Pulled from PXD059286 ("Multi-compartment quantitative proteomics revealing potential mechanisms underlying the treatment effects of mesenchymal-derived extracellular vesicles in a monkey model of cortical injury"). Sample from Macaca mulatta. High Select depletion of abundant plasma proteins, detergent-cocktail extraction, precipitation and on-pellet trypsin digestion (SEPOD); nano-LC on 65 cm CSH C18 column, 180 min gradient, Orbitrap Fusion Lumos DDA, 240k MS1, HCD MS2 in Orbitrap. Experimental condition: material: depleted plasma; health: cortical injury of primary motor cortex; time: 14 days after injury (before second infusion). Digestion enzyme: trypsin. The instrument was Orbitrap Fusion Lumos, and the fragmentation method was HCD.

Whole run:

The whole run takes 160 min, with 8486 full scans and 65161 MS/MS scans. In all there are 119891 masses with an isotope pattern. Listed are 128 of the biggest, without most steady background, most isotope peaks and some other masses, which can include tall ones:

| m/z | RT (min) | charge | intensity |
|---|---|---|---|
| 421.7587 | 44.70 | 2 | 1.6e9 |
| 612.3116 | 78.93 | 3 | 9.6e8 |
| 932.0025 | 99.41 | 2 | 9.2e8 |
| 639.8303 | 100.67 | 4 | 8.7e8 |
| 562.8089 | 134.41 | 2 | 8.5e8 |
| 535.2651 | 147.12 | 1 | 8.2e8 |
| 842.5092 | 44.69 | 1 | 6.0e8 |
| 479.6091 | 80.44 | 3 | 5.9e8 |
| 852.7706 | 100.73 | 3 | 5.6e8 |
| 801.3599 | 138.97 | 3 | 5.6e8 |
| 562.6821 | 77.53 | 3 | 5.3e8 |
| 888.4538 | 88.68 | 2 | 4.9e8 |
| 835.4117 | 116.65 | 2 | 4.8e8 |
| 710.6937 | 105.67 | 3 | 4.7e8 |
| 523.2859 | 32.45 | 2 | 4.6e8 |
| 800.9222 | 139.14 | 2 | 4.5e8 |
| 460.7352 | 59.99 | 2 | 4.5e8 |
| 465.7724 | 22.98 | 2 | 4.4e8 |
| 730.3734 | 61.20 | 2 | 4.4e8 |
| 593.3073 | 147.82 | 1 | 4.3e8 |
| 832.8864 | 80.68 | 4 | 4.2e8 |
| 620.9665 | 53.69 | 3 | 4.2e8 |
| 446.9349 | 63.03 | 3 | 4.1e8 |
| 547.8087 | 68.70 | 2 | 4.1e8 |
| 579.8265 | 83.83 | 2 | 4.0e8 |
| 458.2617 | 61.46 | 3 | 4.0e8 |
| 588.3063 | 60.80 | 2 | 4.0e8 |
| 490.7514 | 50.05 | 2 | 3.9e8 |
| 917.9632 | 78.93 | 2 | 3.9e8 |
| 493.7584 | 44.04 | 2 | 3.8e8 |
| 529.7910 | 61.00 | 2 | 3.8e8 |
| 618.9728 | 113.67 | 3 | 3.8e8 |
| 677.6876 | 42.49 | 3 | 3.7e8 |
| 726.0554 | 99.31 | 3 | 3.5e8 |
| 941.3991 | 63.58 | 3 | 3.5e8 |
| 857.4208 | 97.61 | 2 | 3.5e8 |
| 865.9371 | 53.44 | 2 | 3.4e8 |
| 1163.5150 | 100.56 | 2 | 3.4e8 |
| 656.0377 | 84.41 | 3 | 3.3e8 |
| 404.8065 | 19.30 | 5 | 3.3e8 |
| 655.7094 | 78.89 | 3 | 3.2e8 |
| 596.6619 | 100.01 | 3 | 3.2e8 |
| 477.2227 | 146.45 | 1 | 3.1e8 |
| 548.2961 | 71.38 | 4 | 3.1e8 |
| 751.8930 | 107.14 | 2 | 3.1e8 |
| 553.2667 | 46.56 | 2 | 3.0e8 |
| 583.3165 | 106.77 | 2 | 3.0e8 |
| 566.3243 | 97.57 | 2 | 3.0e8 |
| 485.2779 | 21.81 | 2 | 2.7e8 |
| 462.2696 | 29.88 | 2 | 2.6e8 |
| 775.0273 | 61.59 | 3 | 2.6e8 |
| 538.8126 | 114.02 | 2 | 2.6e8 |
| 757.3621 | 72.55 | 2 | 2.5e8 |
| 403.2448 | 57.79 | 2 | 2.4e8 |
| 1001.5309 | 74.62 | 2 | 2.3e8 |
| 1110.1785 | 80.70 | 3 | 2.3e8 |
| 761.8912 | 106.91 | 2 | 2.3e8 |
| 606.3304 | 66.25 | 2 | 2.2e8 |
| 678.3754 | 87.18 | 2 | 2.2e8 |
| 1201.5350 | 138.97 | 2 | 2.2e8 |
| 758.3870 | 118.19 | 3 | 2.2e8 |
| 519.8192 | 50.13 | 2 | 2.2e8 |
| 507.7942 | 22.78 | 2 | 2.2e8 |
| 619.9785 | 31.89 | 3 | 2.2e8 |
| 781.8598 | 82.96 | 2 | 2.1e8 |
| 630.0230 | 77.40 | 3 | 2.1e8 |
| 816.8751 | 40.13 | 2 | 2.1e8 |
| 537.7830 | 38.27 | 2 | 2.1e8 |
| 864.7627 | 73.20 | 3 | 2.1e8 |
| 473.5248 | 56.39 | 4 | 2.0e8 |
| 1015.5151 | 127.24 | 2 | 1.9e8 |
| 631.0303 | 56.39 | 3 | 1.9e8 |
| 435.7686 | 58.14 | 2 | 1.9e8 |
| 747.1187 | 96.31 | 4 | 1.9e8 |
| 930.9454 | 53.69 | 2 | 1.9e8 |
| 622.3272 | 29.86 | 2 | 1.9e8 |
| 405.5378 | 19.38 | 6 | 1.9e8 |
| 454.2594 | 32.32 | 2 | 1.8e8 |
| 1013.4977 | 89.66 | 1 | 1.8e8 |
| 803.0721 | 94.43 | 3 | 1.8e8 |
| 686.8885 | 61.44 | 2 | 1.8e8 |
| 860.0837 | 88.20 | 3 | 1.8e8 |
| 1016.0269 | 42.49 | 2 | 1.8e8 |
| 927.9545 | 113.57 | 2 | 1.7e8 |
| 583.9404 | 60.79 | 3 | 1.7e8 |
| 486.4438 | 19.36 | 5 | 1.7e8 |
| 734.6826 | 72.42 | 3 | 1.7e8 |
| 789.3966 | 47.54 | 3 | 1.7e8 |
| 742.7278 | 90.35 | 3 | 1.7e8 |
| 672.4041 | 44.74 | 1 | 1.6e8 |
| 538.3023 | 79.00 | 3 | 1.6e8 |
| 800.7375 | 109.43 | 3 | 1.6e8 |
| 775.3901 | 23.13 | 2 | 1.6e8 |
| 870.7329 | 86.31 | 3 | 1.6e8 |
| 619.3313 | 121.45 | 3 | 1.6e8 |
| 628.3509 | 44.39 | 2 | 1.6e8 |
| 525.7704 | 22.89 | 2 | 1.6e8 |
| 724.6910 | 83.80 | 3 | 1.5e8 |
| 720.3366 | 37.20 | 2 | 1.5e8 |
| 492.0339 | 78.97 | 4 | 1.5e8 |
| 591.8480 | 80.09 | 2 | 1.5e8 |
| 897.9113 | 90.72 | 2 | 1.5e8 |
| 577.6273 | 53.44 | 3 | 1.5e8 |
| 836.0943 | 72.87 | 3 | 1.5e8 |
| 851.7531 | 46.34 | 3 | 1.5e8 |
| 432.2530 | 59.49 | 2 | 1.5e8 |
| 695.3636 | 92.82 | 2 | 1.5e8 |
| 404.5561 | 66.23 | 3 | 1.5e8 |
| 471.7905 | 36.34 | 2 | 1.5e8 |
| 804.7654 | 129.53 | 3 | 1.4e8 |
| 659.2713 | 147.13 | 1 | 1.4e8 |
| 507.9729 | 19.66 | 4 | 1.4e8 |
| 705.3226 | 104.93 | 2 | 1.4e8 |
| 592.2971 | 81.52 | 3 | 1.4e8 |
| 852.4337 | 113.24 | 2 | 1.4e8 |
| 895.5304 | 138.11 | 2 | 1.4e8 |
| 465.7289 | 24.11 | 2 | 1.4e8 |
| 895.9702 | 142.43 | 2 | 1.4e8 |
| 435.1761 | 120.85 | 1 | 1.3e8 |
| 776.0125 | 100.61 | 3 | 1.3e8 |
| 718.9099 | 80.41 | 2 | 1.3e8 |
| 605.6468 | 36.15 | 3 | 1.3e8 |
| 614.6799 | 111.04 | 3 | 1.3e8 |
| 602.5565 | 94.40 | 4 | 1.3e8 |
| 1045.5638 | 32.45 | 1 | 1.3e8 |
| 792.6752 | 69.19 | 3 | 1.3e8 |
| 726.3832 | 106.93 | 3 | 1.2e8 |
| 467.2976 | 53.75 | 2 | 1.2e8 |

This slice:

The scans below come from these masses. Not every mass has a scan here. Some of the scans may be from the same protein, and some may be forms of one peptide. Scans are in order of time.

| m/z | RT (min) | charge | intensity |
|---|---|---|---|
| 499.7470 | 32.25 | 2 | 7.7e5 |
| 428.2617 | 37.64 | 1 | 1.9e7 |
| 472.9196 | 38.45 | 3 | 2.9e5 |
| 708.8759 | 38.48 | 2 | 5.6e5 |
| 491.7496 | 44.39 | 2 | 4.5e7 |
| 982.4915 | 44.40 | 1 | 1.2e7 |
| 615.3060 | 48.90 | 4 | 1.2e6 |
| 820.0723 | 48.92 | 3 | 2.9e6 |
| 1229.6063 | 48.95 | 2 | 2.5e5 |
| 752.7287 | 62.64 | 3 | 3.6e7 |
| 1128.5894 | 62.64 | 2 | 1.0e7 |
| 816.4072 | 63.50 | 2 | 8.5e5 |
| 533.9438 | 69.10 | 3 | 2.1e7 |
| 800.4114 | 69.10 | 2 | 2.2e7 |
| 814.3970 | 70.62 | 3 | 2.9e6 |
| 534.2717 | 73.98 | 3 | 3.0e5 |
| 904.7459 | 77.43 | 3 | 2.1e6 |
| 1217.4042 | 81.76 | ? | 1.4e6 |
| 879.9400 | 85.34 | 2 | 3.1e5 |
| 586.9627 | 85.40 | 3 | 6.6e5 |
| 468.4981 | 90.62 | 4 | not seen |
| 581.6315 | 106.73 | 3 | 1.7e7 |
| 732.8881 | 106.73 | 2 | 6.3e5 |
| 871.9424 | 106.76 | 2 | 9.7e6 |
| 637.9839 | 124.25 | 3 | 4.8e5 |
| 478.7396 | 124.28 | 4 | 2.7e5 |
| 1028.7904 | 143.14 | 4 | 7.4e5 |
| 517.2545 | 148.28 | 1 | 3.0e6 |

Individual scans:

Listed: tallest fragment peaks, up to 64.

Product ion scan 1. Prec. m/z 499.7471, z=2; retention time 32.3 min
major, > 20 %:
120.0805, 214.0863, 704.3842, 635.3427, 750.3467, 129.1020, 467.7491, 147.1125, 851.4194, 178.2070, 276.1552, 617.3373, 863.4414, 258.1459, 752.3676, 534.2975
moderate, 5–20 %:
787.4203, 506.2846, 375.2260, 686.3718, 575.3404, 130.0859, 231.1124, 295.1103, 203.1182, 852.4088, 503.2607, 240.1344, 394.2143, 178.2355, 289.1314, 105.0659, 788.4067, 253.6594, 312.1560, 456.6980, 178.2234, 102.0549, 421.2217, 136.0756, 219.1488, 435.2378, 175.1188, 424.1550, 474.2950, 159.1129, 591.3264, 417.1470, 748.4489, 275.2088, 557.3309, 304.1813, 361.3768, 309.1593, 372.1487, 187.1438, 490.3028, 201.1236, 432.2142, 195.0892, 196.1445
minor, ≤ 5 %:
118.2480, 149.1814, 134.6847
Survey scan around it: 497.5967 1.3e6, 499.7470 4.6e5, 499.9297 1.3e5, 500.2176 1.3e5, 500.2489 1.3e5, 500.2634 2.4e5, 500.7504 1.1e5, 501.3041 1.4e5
Ranking: {"FM(ox)ETVVEK": 0.99}
Source protein: Clusterin (CLU, A0A5F7ZJ02)
Fragment assignments:
102.0549 immonium E
120.0805 immonium F
129.1020 y_1-H2O
130.0859 y_1-NH3
147.1125 y_1
231.1124 b_2-CH4SO
258.1459 y_2-H2O
276.1552 y_2
295.1103 b_2
375.2260 y_3
424.1550 b_3
467.7491 parent-CH4SO++
474.2950 y_4
557.3309 y_5-H2O
575.3404 y_5
686.3718 y_6-H2O
704.3842 y_6
787.4203 y_7-CH4SO
851.4194 y_7

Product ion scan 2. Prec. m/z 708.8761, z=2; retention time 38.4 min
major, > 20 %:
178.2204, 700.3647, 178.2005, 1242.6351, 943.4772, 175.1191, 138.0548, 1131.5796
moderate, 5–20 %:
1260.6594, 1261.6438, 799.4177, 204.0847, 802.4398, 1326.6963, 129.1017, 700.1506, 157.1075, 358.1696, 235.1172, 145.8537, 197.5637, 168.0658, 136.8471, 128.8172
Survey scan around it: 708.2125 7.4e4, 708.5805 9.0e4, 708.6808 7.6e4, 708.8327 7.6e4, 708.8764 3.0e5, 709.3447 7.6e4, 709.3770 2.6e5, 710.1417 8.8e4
Ranking: {"RELSESLQVAER": 0.90}
Source protein: Clusterin (CLU, A0A5F7ZJ02)
Fragment assignments:
157.1075 y_1-H2O
175.1191 y_1
358.1696 y_3-NH3
700.3647 parent-NH3++
802.4398 y_7
943.4772 b_8
1131.5796 y_10
1242.6351 b_11
1260.6594 y_11

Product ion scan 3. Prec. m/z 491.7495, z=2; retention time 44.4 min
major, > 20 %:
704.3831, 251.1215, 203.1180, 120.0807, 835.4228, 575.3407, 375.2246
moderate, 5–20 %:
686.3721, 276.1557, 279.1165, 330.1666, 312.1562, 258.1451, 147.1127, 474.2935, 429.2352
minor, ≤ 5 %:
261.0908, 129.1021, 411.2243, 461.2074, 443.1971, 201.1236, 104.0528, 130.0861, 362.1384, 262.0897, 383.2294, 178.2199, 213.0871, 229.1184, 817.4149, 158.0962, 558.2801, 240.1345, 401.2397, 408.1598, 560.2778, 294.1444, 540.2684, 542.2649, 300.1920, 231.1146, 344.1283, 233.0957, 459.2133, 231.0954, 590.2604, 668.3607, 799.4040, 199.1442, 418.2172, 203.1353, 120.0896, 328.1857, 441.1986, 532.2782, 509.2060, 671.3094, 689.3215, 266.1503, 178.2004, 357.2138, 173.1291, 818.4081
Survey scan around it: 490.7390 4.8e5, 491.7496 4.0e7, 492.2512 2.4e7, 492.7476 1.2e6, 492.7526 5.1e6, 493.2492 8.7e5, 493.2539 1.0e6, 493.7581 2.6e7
Compared with scan 1, the neutral mass is about 16.00 Da lighter. Recurring here: scan 1's y_1, y_2, y_3, y_4, y_5 and y_6. Shifted by that mass: scan 1's b_2 to 279.1165, b_3 to 408.1598, y_7 to 835.4228.
Ranking: {"FMETVVEK": 0.99}
Source protein: Clusterin (CLU, A0A5F7ZJ02)
Fragment assignments:
104.0528 immonium M
120.0807 immonium F
129.1021 y_1-H2O
130.0861 y_1-NH3
147.1127 y_1
173.1291 internal TV-CO
199.1442 internal VV
201.1236 internal TV
229.1184 internal VE
233.0957 internal ME-CO
251.1215 a_2
258.1451 y_2-H2O
261.0908 internal ME
276.1557 y_2
279.1165 b_2
300.1920 internal TVV
312.1562 internal ETV-H2O
328.1857 internal VVE
330.1666 internal ETV
344.1283 internal MET-H2O
357.2138 y_3-H2O
362.1384 internal MET
375.2246 y_3
408.1598 b_3
418.2172 y_7++
429.2352 internal ETVV
461.2074 internal METV
474.2935 y_4
509.2060 b_4
575.3407 y_5
590.2604 b_5-H2O
686.3721 y_6-H2O
704.3831 y_6
817.4149 y_7-H2O
835.4228 y_7

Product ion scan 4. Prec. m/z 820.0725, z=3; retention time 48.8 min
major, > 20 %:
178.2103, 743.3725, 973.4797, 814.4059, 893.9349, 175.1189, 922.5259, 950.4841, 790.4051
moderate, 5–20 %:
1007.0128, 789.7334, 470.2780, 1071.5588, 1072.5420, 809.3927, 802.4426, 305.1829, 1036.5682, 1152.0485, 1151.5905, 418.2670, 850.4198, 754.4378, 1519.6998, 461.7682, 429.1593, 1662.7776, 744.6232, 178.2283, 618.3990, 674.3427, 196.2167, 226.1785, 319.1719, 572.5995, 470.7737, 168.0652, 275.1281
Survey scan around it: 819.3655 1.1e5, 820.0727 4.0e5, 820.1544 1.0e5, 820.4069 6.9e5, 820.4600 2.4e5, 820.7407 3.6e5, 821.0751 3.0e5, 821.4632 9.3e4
Ranking: {"C(cam)REILSVDC(cam)SANNPAQAQLRR": 0.90}
Source protein: Clusterin (CLU, A0A5F7ZJ02)
Fragment assignments:
175.1189 y_1
429.1593 b_3-NH3
461.7682 y_8-NH3++
470.2780 y_8++
743.3725 y_13++
754.4378 y_6-NH3
814.4059 parent-NH3+++
850.4198 y_15++
893.9349 y_16++
922.5259 y_8-NH3
950.4841 y_17++
973.4797 b_8
1007.0128 y_18++
1036.5682 y_9-NH3

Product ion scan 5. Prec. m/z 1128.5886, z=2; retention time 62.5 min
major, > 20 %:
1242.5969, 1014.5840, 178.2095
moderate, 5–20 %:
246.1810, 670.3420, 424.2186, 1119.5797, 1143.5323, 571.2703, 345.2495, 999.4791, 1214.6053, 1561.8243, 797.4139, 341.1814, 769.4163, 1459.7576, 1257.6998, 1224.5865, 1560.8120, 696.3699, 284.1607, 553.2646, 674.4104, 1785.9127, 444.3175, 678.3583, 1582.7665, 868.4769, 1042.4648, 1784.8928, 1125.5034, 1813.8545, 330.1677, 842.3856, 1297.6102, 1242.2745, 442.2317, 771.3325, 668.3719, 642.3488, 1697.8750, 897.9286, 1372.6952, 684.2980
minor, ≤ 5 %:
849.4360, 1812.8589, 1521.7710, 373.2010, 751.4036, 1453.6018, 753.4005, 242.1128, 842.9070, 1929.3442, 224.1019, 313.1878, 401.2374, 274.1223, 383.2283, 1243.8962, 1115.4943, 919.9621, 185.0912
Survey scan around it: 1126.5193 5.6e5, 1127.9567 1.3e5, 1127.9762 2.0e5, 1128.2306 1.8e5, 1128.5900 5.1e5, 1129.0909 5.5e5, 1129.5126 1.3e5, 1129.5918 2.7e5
Ranking: {"VTTVASHTSDSGVPSGVTEVVVK": 0.99}
Source protein: Clusterin (CLU, A0A5F7ZJ02)
Fragment assignments:
185.0912 internal PS
224.1019 internal PSG-H2O
242.1128 internal PSG
246.1810 y_2
284.1607 b_3-H2O
330.1677 internal VTE
341.1814 internal SGVP
345.2495 y_3
383.2283 b_4-H2O
401.2374 b_4
442.2317 internal PSGVT
444.3175 y_4
571.2703 internal PSGVTE
668.3719 a_7
674.4104 y_6
678.3583 b_7-H2O
696.3699 b_7
769.4163 a_8
797.4139 b_8
849.4360 y_17++
897.9286 b_19-H2O++
919.9621 y_19-NH3++
999.4791 b_10
1014.5840 y_10
1119.5797 parent-H2O++
1125.5034 b_12-H2O
1143.5323 b_12
1214.6053 a_13
1224.5865 b_13-H2O
1242.5969 b_13
1257.6998 y_13
1459.7576 y_15
1560.8120 y_16
1561.8243 y_16 13C
1582.7665 b_17
1697.8750 y_17
1784.8928 y_18
1812.8589 b_19
1813.8545 b_19 13C

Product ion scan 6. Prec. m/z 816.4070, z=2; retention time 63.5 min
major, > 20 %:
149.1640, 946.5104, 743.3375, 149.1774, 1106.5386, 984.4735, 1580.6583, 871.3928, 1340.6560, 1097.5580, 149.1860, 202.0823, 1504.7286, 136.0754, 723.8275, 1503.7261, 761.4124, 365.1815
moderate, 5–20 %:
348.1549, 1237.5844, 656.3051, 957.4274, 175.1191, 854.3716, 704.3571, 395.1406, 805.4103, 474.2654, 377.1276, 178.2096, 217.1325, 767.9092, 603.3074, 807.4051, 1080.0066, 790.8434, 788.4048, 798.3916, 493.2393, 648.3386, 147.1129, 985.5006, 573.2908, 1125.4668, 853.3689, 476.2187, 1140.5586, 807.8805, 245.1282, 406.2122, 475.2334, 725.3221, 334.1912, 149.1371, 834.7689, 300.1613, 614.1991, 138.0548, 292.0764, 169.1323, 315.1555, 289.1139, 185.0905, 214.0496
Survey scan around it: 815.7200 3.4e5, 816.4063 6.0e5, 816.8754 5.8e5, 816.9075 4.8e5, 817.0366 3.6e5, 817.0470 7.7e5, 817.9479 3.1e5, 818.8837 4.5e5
Ranking: {"KYNELLQSYQW(diox)K": 0.90}
Source protein: Clusterin (CLU, A0A5F7ZJ02)
Fragment assignments:
136.0754 immonium Y
147.1129 y_1
348.1549 y_2-NH3
365.1815 y_2
406.2122 b_3
475.2334 y_3-H2O
476.2187 y_3-NH3
493.2393 y_3
648.3386 b_5
656.3051 y_4
725.3221 y_5-H2O
743.3375 y_5
761.4124 b_6
807.4051 parent-H2O++
807.8805 parent-NH3++
853.3689 y_6-H2O
854.3716 y_6-NH3
871.3928 y_6
984.4735 y_7
1097.5580 y_8
1340.6560 y_10
1503.7261 y_11
1504.7286 y_11 13C

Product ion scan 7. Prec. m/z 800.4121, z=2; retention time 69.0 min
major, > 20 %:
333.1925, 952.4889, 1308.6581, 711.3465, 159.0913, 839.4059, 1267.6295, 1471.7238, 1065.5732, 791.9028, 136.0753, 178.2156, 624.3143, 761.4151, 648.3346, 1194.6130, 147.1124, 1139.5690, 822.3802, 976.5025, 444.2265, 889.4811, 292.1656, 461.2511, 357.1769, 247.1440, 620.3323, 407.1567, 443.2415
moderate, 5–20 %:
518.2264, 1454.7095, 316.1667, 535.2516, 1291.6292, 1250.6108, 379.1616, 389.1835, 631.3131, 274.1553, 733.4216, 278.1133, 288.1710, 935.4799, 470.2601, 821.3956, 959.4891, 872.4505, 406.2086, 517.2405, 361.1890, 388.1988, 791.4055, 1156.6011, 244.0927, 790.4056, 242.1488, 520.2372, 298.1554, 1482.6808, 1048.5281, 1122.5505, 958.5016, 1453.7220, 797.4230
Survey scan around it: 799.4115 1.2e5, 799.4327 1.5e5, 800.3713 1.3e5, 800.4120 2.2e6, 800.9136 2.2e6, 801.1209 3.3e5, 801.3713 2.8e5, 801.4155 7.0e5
Relative to scan 6, the neutral mass is about 31.99 Da lighter. Shared peaks include that scan's b_3, b_5, b_6 and y_1. Shifted by that mass: scan 6's y_2 to 333.1925, y_3 to 461.2511, y_4 to 624.3143, y_5 to 711.3465, y_6 to 839.4059.
Ranking: {"KYNELLQSYQWK": 0.99}
Source protein: Clusterin (CLU, A0A5F7ZJ02)
Fragment assignments:
136.0753 immonium Y
147.1124 y_1
159.0913 immonium W
242.1488 internal LQ
244.0927 internal NE
274.1553 b_2-H2O
278.1133 internal YN
292.1656 b_2
316.1667 y_2-NH3
333.1925 y_2
357.1769 internal NEL
379.1616 internal QSY
388.1988 b_3-H2O
389.1835 b_3-NH3
406.2086 b_3
407.1567 internal YNE
443.2415 y_3-H2O
444.2265 y_3-NH3
461.2511 y_3
470.2601 internal NELL
517.2405 b_4-H2O
518.2264 b_4-NH3
520.2372 internal YNEL
535.2516 b_4
624.3143 y_4
631.3131 b_5-NH3
648.3346 b_5
711.3465 y_5
733.4216 a_6
761.4151 b_6
791.4055 parent-H2O++
791.9028 parent-NH3++
821.3956 y_6-H2O
822.3802 y_6-NH3
839.4059 y_6
872.4505 b_7-NH3
889.4811 b_7
952.4889 y_7
958.5016 b_8-H2O
959.4891 b_8-NH3
976.5025 b_8
1065.5732 y_8
1122.5505 b_9-NH3
1139.5690 b_9
1194.6130 y_9
1250.6108 b_10-NH3
1267.6295 b_10
1291.6292 y_10-NH3
1308.6581 y_10
1453.7220 b_11
1471.7238 y_11

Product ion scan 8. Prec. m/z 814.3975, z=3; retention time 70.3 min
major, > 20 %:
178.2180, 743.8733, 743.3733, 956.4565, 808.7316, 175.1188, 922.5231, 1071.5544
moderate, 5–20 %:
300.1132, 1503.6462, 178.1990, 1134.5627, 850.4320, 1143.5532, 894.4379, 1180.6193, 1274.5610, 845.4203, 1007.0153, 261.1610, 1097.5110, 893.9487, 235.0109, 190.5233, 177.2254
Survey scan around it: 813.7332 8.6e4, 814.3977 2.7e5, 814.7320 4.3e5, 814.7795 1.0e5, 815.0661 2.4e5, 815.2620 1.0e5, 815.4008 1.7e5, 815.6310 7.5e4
Ranking: {"C(pyrocam)REILSVDC(cam)SANNPAQAQLRR": 0.40}
Source protein: Clusterin (CLU, A0A5F7ZJ02), if the peptide is right
Fragment assignments:
175.1188 y_1
300.1132 b_2
743.3733 y_13++
743.8733 y_13++ 13C
808.7316 parent-NH3+++
850.4320 y_15++
893.9487 y_16++
922.5231 y_8-NH3
956.4565 b_8
1007.0153 y_18++
1071.5544 y_19++
1274.5610 b_11

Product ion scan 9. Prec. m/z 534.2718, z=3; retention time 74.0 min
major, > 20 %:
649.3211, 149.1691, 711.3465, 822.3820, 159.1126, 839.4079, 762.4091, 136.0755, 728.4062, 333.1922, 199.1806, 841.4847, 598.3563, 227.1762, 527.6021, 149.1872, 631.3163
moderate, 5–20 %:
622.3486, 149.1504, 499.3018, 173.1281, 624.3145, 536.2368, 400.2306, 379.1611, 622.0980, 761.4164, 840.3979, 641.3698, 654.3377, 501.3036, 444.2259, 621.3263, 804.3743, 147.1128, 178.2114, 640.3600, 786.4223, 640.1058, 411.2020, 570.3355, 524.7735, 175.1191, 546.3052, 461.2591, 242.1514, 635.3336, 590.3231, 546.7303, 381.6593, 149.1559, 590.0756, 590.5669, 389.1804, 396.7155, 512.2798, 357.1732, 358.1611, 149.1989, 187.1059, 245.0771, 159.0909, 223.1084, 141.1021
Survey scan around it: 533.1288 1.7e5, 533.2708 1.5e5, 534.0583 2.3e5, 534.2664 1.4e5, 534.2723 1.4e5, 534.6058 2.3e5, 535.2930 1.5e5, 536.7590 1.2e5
Against scan 7, this peptide measures about 0.98 Da heavier. Recurring here: scan 7's y_1, y_2, y_3, y_4, y_5 and y_6. Moved by the same mass: scan 7's b_4 to 536.2368, b_5 to 649.3211, b_6 to 762.4091.
Ranking: {"KYN(deam)ELLQSYQWK": 0.95}
Source protein: Clusterin (CLU, A0A5F7ZJ02)
Fragment assignments:
136.0755 immonium Y
147.1128 y_1
159.0909 immonium W
333.1922 y_2
358.1611 internal N(deam)EL
379.1611 internal QSY
389.1804 b_3-H2O
411.2020 y_6-H2O++
444.2259 y_3-NH3
461.2591 y_3
524.7735 y_8-NH3++
536.2368 b_4
621.3263 a_5
624.3145 y_4
631.3163 b_5-H2O
649.3211 b_5
711.3465 y_5
762.4091 b_6
822.3820 y_6-NH3
839.4079 y_6

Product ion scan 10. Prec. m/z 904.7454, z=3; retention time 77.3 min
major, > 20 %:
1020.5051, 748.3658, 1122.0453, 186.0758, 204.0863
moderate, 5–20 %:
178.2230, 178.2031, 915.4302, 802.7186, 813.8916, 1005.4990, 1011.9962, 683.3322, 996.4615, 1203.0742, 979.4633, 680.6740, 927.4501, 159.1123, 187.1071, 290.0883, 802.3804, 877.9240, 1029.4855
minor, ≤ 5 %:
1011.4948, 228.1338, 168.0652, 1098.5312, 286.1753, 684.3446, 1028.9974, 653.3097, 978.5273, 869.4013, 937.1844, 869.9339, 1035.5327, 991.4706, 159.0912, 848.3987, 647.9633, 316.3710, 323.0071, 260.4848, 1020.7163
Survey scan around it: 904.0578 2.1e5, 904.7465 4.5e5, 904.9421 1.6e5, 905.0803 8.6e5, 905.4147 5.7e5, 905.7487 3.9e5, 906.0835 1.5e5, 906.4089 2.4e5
Ranking: not identified

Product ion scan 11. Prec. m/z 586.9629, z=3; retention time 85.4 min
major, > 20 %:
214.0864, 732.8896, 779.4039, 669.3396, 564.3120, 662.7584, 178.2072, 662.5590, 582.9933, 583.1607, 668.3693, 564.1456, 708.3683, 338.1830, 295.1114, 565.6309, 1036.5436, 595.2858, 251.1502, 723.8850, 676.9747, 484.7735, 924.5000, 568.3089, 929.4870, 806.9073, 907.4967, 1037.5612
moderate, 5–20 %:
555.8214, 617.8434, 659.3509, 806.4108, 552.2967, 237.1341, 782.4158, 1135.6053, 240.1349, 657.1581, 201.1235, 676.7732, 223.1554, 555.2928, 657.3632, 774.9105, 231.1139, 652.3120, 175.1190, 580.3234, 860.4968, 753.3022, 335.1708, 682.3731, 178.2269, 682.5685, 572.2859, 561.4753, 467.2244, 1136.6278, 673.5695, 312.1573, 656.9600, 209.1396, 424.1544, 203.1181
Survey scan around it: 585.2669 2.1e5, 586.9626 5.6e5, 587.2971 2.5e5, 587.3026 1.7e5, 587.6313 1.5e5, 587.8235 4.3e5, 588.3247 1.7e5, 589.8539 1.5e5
Compared with scan 1, this peptide measures about 760.39 Da heavier. Shared peaks include scan 1's b_2 and b_3. Moved by the same mass: scan 1's y_1 to 907.4967 (y_7 here), y_2 to 1036.5436 (y_8 here), y_3 to 1135.6053 (y_9 here).
Ranking: {"FM(ox)ETVVEKALQEYR": 0.99}
Source protein: Clusterin (CLU, A0A5F7ZJ02)
Fragment assignments:
175.1190 y_1
231.1139 b_2-CH4SO
295.1114 b_2
338.1830 y_2
424.1544 b_3
467.2244 y_3
565.6309 parent-CH4SO+++
568.3089 y_9++
595.2858 y_4
617.8434 y_10++
668.3693 y_11++
708.3683 y_5
723.8850 y_12-H2O++
732.8896 y_12++
779.4039 y_6
806.4108 y_13++
806.9073 y_13++ 13C
907.4967 y_7
1036.5436 y_8
1135.6053 y_9

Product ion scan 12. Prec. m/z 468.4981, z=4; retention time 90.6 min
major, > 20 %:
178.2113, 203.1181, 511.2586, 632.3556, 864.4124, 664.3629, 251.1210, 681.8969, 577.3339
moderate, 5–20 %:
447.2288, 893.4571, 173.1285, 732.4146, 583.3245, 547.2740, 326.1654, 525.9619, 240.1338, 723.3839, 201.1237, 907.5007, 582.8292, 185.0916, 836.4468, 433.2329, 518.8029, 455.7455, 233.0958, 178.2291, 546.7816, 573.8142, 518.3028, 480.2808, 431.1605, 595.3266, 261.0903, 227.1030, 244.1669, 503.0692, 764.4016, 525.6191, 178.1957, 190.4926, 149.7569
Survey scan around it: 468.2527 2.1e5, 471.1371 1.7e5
Ranking: {"FMETVVEKALQEYRK": 0.99}
Source protein: Clusterin (CLU, A0A5F7ZJ02)
Fragment assignments:
251.1210 a_2
518.3028 y_8++
518.8029 y_8++ 13C
573.8142 y_9-H2O++
582.8292 y_9++
595.3266 y_4
632.3556 y_10++
681.8969 y_11++
723.3839 y_5
732.4146 y_12++
836.4468 y_6
907.5007 y_7

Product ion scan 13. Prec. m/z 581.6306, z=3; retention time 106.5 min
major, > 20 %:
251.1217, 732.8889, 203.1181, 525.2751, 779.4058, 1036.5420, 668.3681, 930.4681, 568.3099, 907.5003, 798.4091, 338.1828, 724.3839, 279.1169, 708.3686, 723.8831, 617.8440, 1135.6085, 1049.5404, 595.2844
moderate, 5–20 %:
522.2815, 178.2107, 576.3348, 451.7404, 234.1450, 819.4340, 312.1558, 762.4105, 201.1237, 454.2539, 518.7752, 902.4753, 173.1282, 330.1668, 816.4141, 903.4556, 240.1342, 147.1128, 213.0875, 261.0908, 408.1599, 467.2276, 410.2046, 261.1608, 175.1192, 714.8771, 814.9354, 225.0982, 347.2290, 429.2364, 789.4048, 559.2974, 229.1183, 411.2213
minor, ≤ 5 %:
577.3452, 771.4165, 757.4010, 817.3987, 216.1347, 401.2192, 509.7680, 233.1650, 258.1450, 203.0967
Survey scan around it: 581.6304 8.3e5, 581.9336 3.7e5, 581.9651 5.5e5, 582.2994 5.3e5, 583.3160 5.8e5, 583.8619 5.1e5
Relative to scan 11, this peptide measures about 16.00 Da lighter. Recurring here: that scan's y_6, y_7, y_8, y_9, y_9++, y_10++, y_11++ and y_12++. Moved by the same mass, divided by the ion's charge: that scan's b_2 to 279.1169, b_3 to 408.1599, y_13++ to 798.4091.
Ranking: {"FMETVVEKALQEYR": 0.99}
Source protein: Clusterin (CLU, A0A5F7ZJ02)
Fragment assignments:
173.1282 internal TV-CO
175.1192 y_1
201.1237 internal TV
229.1183 internal VE
240.1342 internal EK-H2O
251.1217 a_2
258.1450 internal EK
261.0908 internal ME
279.1169 b_2
312.1558 internal ETV-H2O
330.1668 internal ETV
338.1828 y_2
408.1599 b_3
429.2364 internal ETVV
454.2539 y_7++
467.2276 y_3
509.7680 y_8-H2O++
518.7752 y_8++
568.3099 y_9++
595.2844 y_4
617.8440 y_10++
668.3681 y_11++
708.3686 y_5
723.8831 y_12-H2O++
724.3839 y_12-H2O++ 13C
732.8889 y_12++
779.4058 y_6
789.4048 y_13-H2O++
798.4091 y_13++
907.5003 y_7
1036.5420 y_8
1135.6085 y_9

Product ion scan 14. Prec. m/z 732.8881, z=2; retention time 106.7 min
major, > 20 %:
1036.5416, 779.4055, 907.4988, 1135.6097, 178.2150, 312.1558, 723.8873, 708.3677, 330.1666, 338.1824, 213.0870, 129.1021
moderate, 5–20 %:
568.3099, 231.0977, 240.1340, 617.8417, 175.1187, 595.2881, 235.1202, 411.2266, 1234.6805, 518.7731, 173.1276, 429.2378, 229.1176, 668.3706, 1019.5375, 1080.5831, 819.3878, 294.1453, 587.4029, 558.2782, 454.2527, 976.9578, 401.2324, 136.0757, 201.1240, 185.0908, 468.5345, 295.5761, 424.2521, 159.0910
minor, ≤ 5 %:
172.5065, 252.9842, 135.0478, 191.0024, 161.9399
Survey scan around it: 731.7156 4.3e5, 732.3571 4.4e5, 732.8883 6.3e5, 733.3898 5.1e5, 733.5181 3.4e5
Against scan 13, this peptide measures about 278.11 Da lighter. The two peak together, so the shorter may have broken off the longer in the ion source. Recurring here: scan 13's y_7, y_7++, y_8, y_8++, y_9, y_9++, y_10++ and y_11++.
Ranking: {"ETVVEKALQEYR": 0.99}
Source protein: Clusterin (CLU, A0A5F7ZJ02)
Fragment assignments:
136.0757 immonium Y
173.1276 internal TV-CO
175.1187 y_1
201.1240 internal TV
213.0870 b_2-H2O
229.1176 internal VE
231.0977 b_2
312.1558 b_3-H2O
330.1666 b_3
338.1824 y_2
411.2266 b_4-H2O
429.2378 b_4
454.2527 y_7++
518.7731 y_8++
558.2782 b_5
568.3099 y_9++
595.2881 y_4
617.8417 y_10++
668.3706 y_11++
708.3677 y_5
723.8873 parent-H2O++
779.4055 y_6
907.4988 y_7
1036.5416 y_8
1135.6097 y_9
1234.6805 y_10

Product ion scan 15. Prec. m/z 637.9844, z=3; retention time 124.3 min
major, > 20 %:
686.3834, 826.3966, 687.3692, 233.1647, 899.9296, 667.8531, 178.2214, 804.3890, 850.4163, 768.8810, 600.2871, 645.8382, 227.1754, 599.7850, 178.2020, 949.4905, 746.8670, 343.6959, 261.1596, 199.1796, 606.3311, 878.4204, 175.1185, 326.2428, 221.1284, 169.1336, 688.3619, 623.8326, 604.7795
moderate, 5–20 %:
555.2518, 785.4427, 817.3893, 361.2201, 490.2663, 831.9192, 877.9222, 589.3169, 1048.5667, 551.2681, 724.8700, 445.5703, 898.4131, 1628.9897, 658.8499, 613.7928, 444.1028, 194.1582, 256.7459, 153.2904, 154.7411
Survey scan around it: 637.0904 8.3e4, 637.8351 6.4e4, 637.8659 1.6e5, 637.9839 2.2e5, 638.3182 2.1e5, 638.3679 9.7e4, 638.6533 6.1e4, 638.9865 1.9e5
Ranking: {"LFDSDPITVTVPVEVSR plus a calcium ion in place of two protons (+37.947 Da), site not determined": 0.90}
Source protein: Clusterin (CLU, A0A5F7ZJ02)
Fragment assignments:
175.1185 y_1
233.1647 a_2
261.1596 b_2
343.6959 y_6++
361.2201 y_3
490.2663 y_4
551.2681 y_15+++
600.2871 y_16+++
686.3834 y_6
768.8810 y_14++
785.4427 y_7
817.3893 y_15-H2O++
826.3966 y_15++
899.9296 y_16++

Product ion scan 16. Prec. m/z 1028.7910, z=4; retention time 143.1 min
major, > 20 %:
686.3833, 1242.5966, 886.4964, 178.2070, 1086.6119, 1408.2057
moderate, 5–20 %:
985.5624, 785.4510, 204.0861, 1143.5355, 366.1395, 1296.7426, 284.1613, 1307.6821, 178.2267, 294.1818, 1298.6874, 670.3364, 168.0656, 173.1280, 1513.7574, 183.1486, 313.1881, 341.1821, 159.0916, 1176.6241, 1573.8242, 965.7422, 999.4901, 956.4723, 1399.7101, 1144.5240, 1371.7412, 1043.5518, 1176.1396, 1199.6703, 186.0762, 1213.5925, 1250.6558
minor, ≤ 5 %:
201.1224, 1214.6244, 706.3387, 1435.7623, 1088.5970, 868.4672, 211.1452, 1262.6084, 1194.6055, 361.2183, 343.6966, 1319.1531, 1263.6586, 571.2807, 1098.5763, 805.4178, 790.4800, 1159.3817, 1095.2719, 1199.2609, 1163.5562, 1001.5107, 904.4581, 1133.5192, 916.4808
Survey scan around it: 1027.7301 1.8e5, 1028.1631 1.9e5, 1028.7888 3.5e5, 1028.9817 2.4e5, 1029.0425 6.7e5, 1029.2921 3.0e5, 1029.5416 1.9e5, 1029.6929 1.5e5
Ranking: {"VTTVASHTSDSGVPSGVTEVVVKLFDSDPITVTVPVEVSR as its M+1 isotope": 0.90}
Source protein: Clusterin (CLU, A0A5F7ZJ02)
Fragment assignments:
173.1280 a_2
183.1486 internal PI-CO
201.1224 b_2
211.1452 internal PI
284.1613 b_3-H2O
341.1821 internal SGVP
343.6966 y_6++
361.2183 y_3
670.3364 b_14++
686.3833 y_6
785.4510 y_7
886.4964 y_8
956.4723 b_20++
985.5624 y_9
999.4901 b_10
1086.6119 y_10
1143.5355 b_12
1176.1396 b_24++
1242.5966 b_13
1296.7426 y_12
1399.7101 b_28-NH3++
1408.2057 b_28++

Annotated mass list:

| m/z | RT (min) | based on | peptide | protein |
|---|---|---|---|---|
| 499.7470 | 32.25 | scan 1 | FM(ox)ETVVEK | CLU |
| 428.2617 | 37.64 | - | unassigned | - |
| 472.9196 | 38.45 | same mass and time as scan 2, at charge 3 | RELSESLQVAER | CLU |
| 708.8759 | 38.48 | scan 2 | RELSESLQVAER | CLU |
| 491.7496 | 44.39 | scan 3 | FMETVVEK | CLU |
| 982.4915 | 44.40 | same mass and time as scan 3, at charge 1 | FMETVVEK | CLU |
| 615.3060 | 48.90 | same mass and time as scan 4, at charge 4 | C(cam)REILSVDC(cam)SANNPAQAQLRR | CLU |
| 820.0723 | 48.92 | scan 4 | C(cam)REILSVDC(cam)SANNPAQAQLRR | CLU |
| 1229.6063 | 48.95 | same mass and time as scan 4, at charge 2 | C(cam)REILSVDC(cam)SANNPAQAQLRR | CLU |
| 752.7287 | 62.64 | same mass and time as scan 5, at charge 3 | VTTVASHTSDSGVPSGVTEVVVK | CLU |
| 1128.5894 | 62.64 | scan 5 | VTTVASHTSDSGVPSGVTEVVVK | CLU |
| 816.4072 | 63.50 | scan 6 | KYNELLQSYQW(diox)K | CLU |
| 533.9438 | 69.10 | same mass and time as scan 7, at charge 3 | KYNELLQSYQWK | CLU |
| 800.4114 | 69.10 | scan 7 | KYNELLQSYQWK | CLU |
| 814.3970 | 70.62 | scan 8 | C(pyrocam)REILSVDC(cam)SANNPAQAQLRR (only a guess) | CLU, if the peptide is right |
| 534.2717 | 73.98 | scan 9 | KYN(deam)ELLQSYQWK | CLU |
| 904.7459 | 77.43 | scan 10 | unassigned | - |
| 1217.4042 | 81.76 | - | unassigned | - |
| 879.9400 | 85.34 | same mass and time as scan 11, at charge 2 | FM(ox)ETVVEKALQEYR | CLU |
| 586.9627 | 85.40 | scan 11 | FM(ox)ETVVEKALQEYR | CLU |
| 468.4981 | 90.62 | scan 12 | FMETVVEKALQEYRK | CLU |
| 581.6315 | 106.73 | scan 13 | FMETVVEKALQEYR | CLU |
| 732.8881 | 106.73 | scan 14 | ETVVEKALQEYR | CLU |
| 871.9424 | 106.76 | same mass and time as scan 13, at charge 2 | FMETVVEKALQEYR | CLU |
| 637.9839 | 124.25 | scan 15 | LFDSDPITVTVPVEVSR with a calcium ion in place of two protons (+37.947 Da); the site is not settled | CLU |
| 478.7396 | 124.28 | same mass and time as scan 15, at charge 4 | LFDSDPITVTVPVEVSR with a calcium ion in place of two protons (+37.947 Da); the site is not settled | CLU |
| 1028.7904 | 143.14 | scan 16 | VTTVASHTSDSGVPSGVTEVVVKLFDSDPITVTVPVEVSR as its M+1 isotope | CLU |
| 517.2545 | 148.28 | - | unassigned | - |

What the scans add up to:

- Scans 1, 2, 3, 4, 5, 6, 7, 9, 11, 12, 13, 14, 15 and 16: 10 peptides of Clusterin (CLU, A0A5F7ZJ02). These scans cover residues 345-376, 380-391, 426-465 and 470-484 of its 489 residues. Scan 8 may belong here too.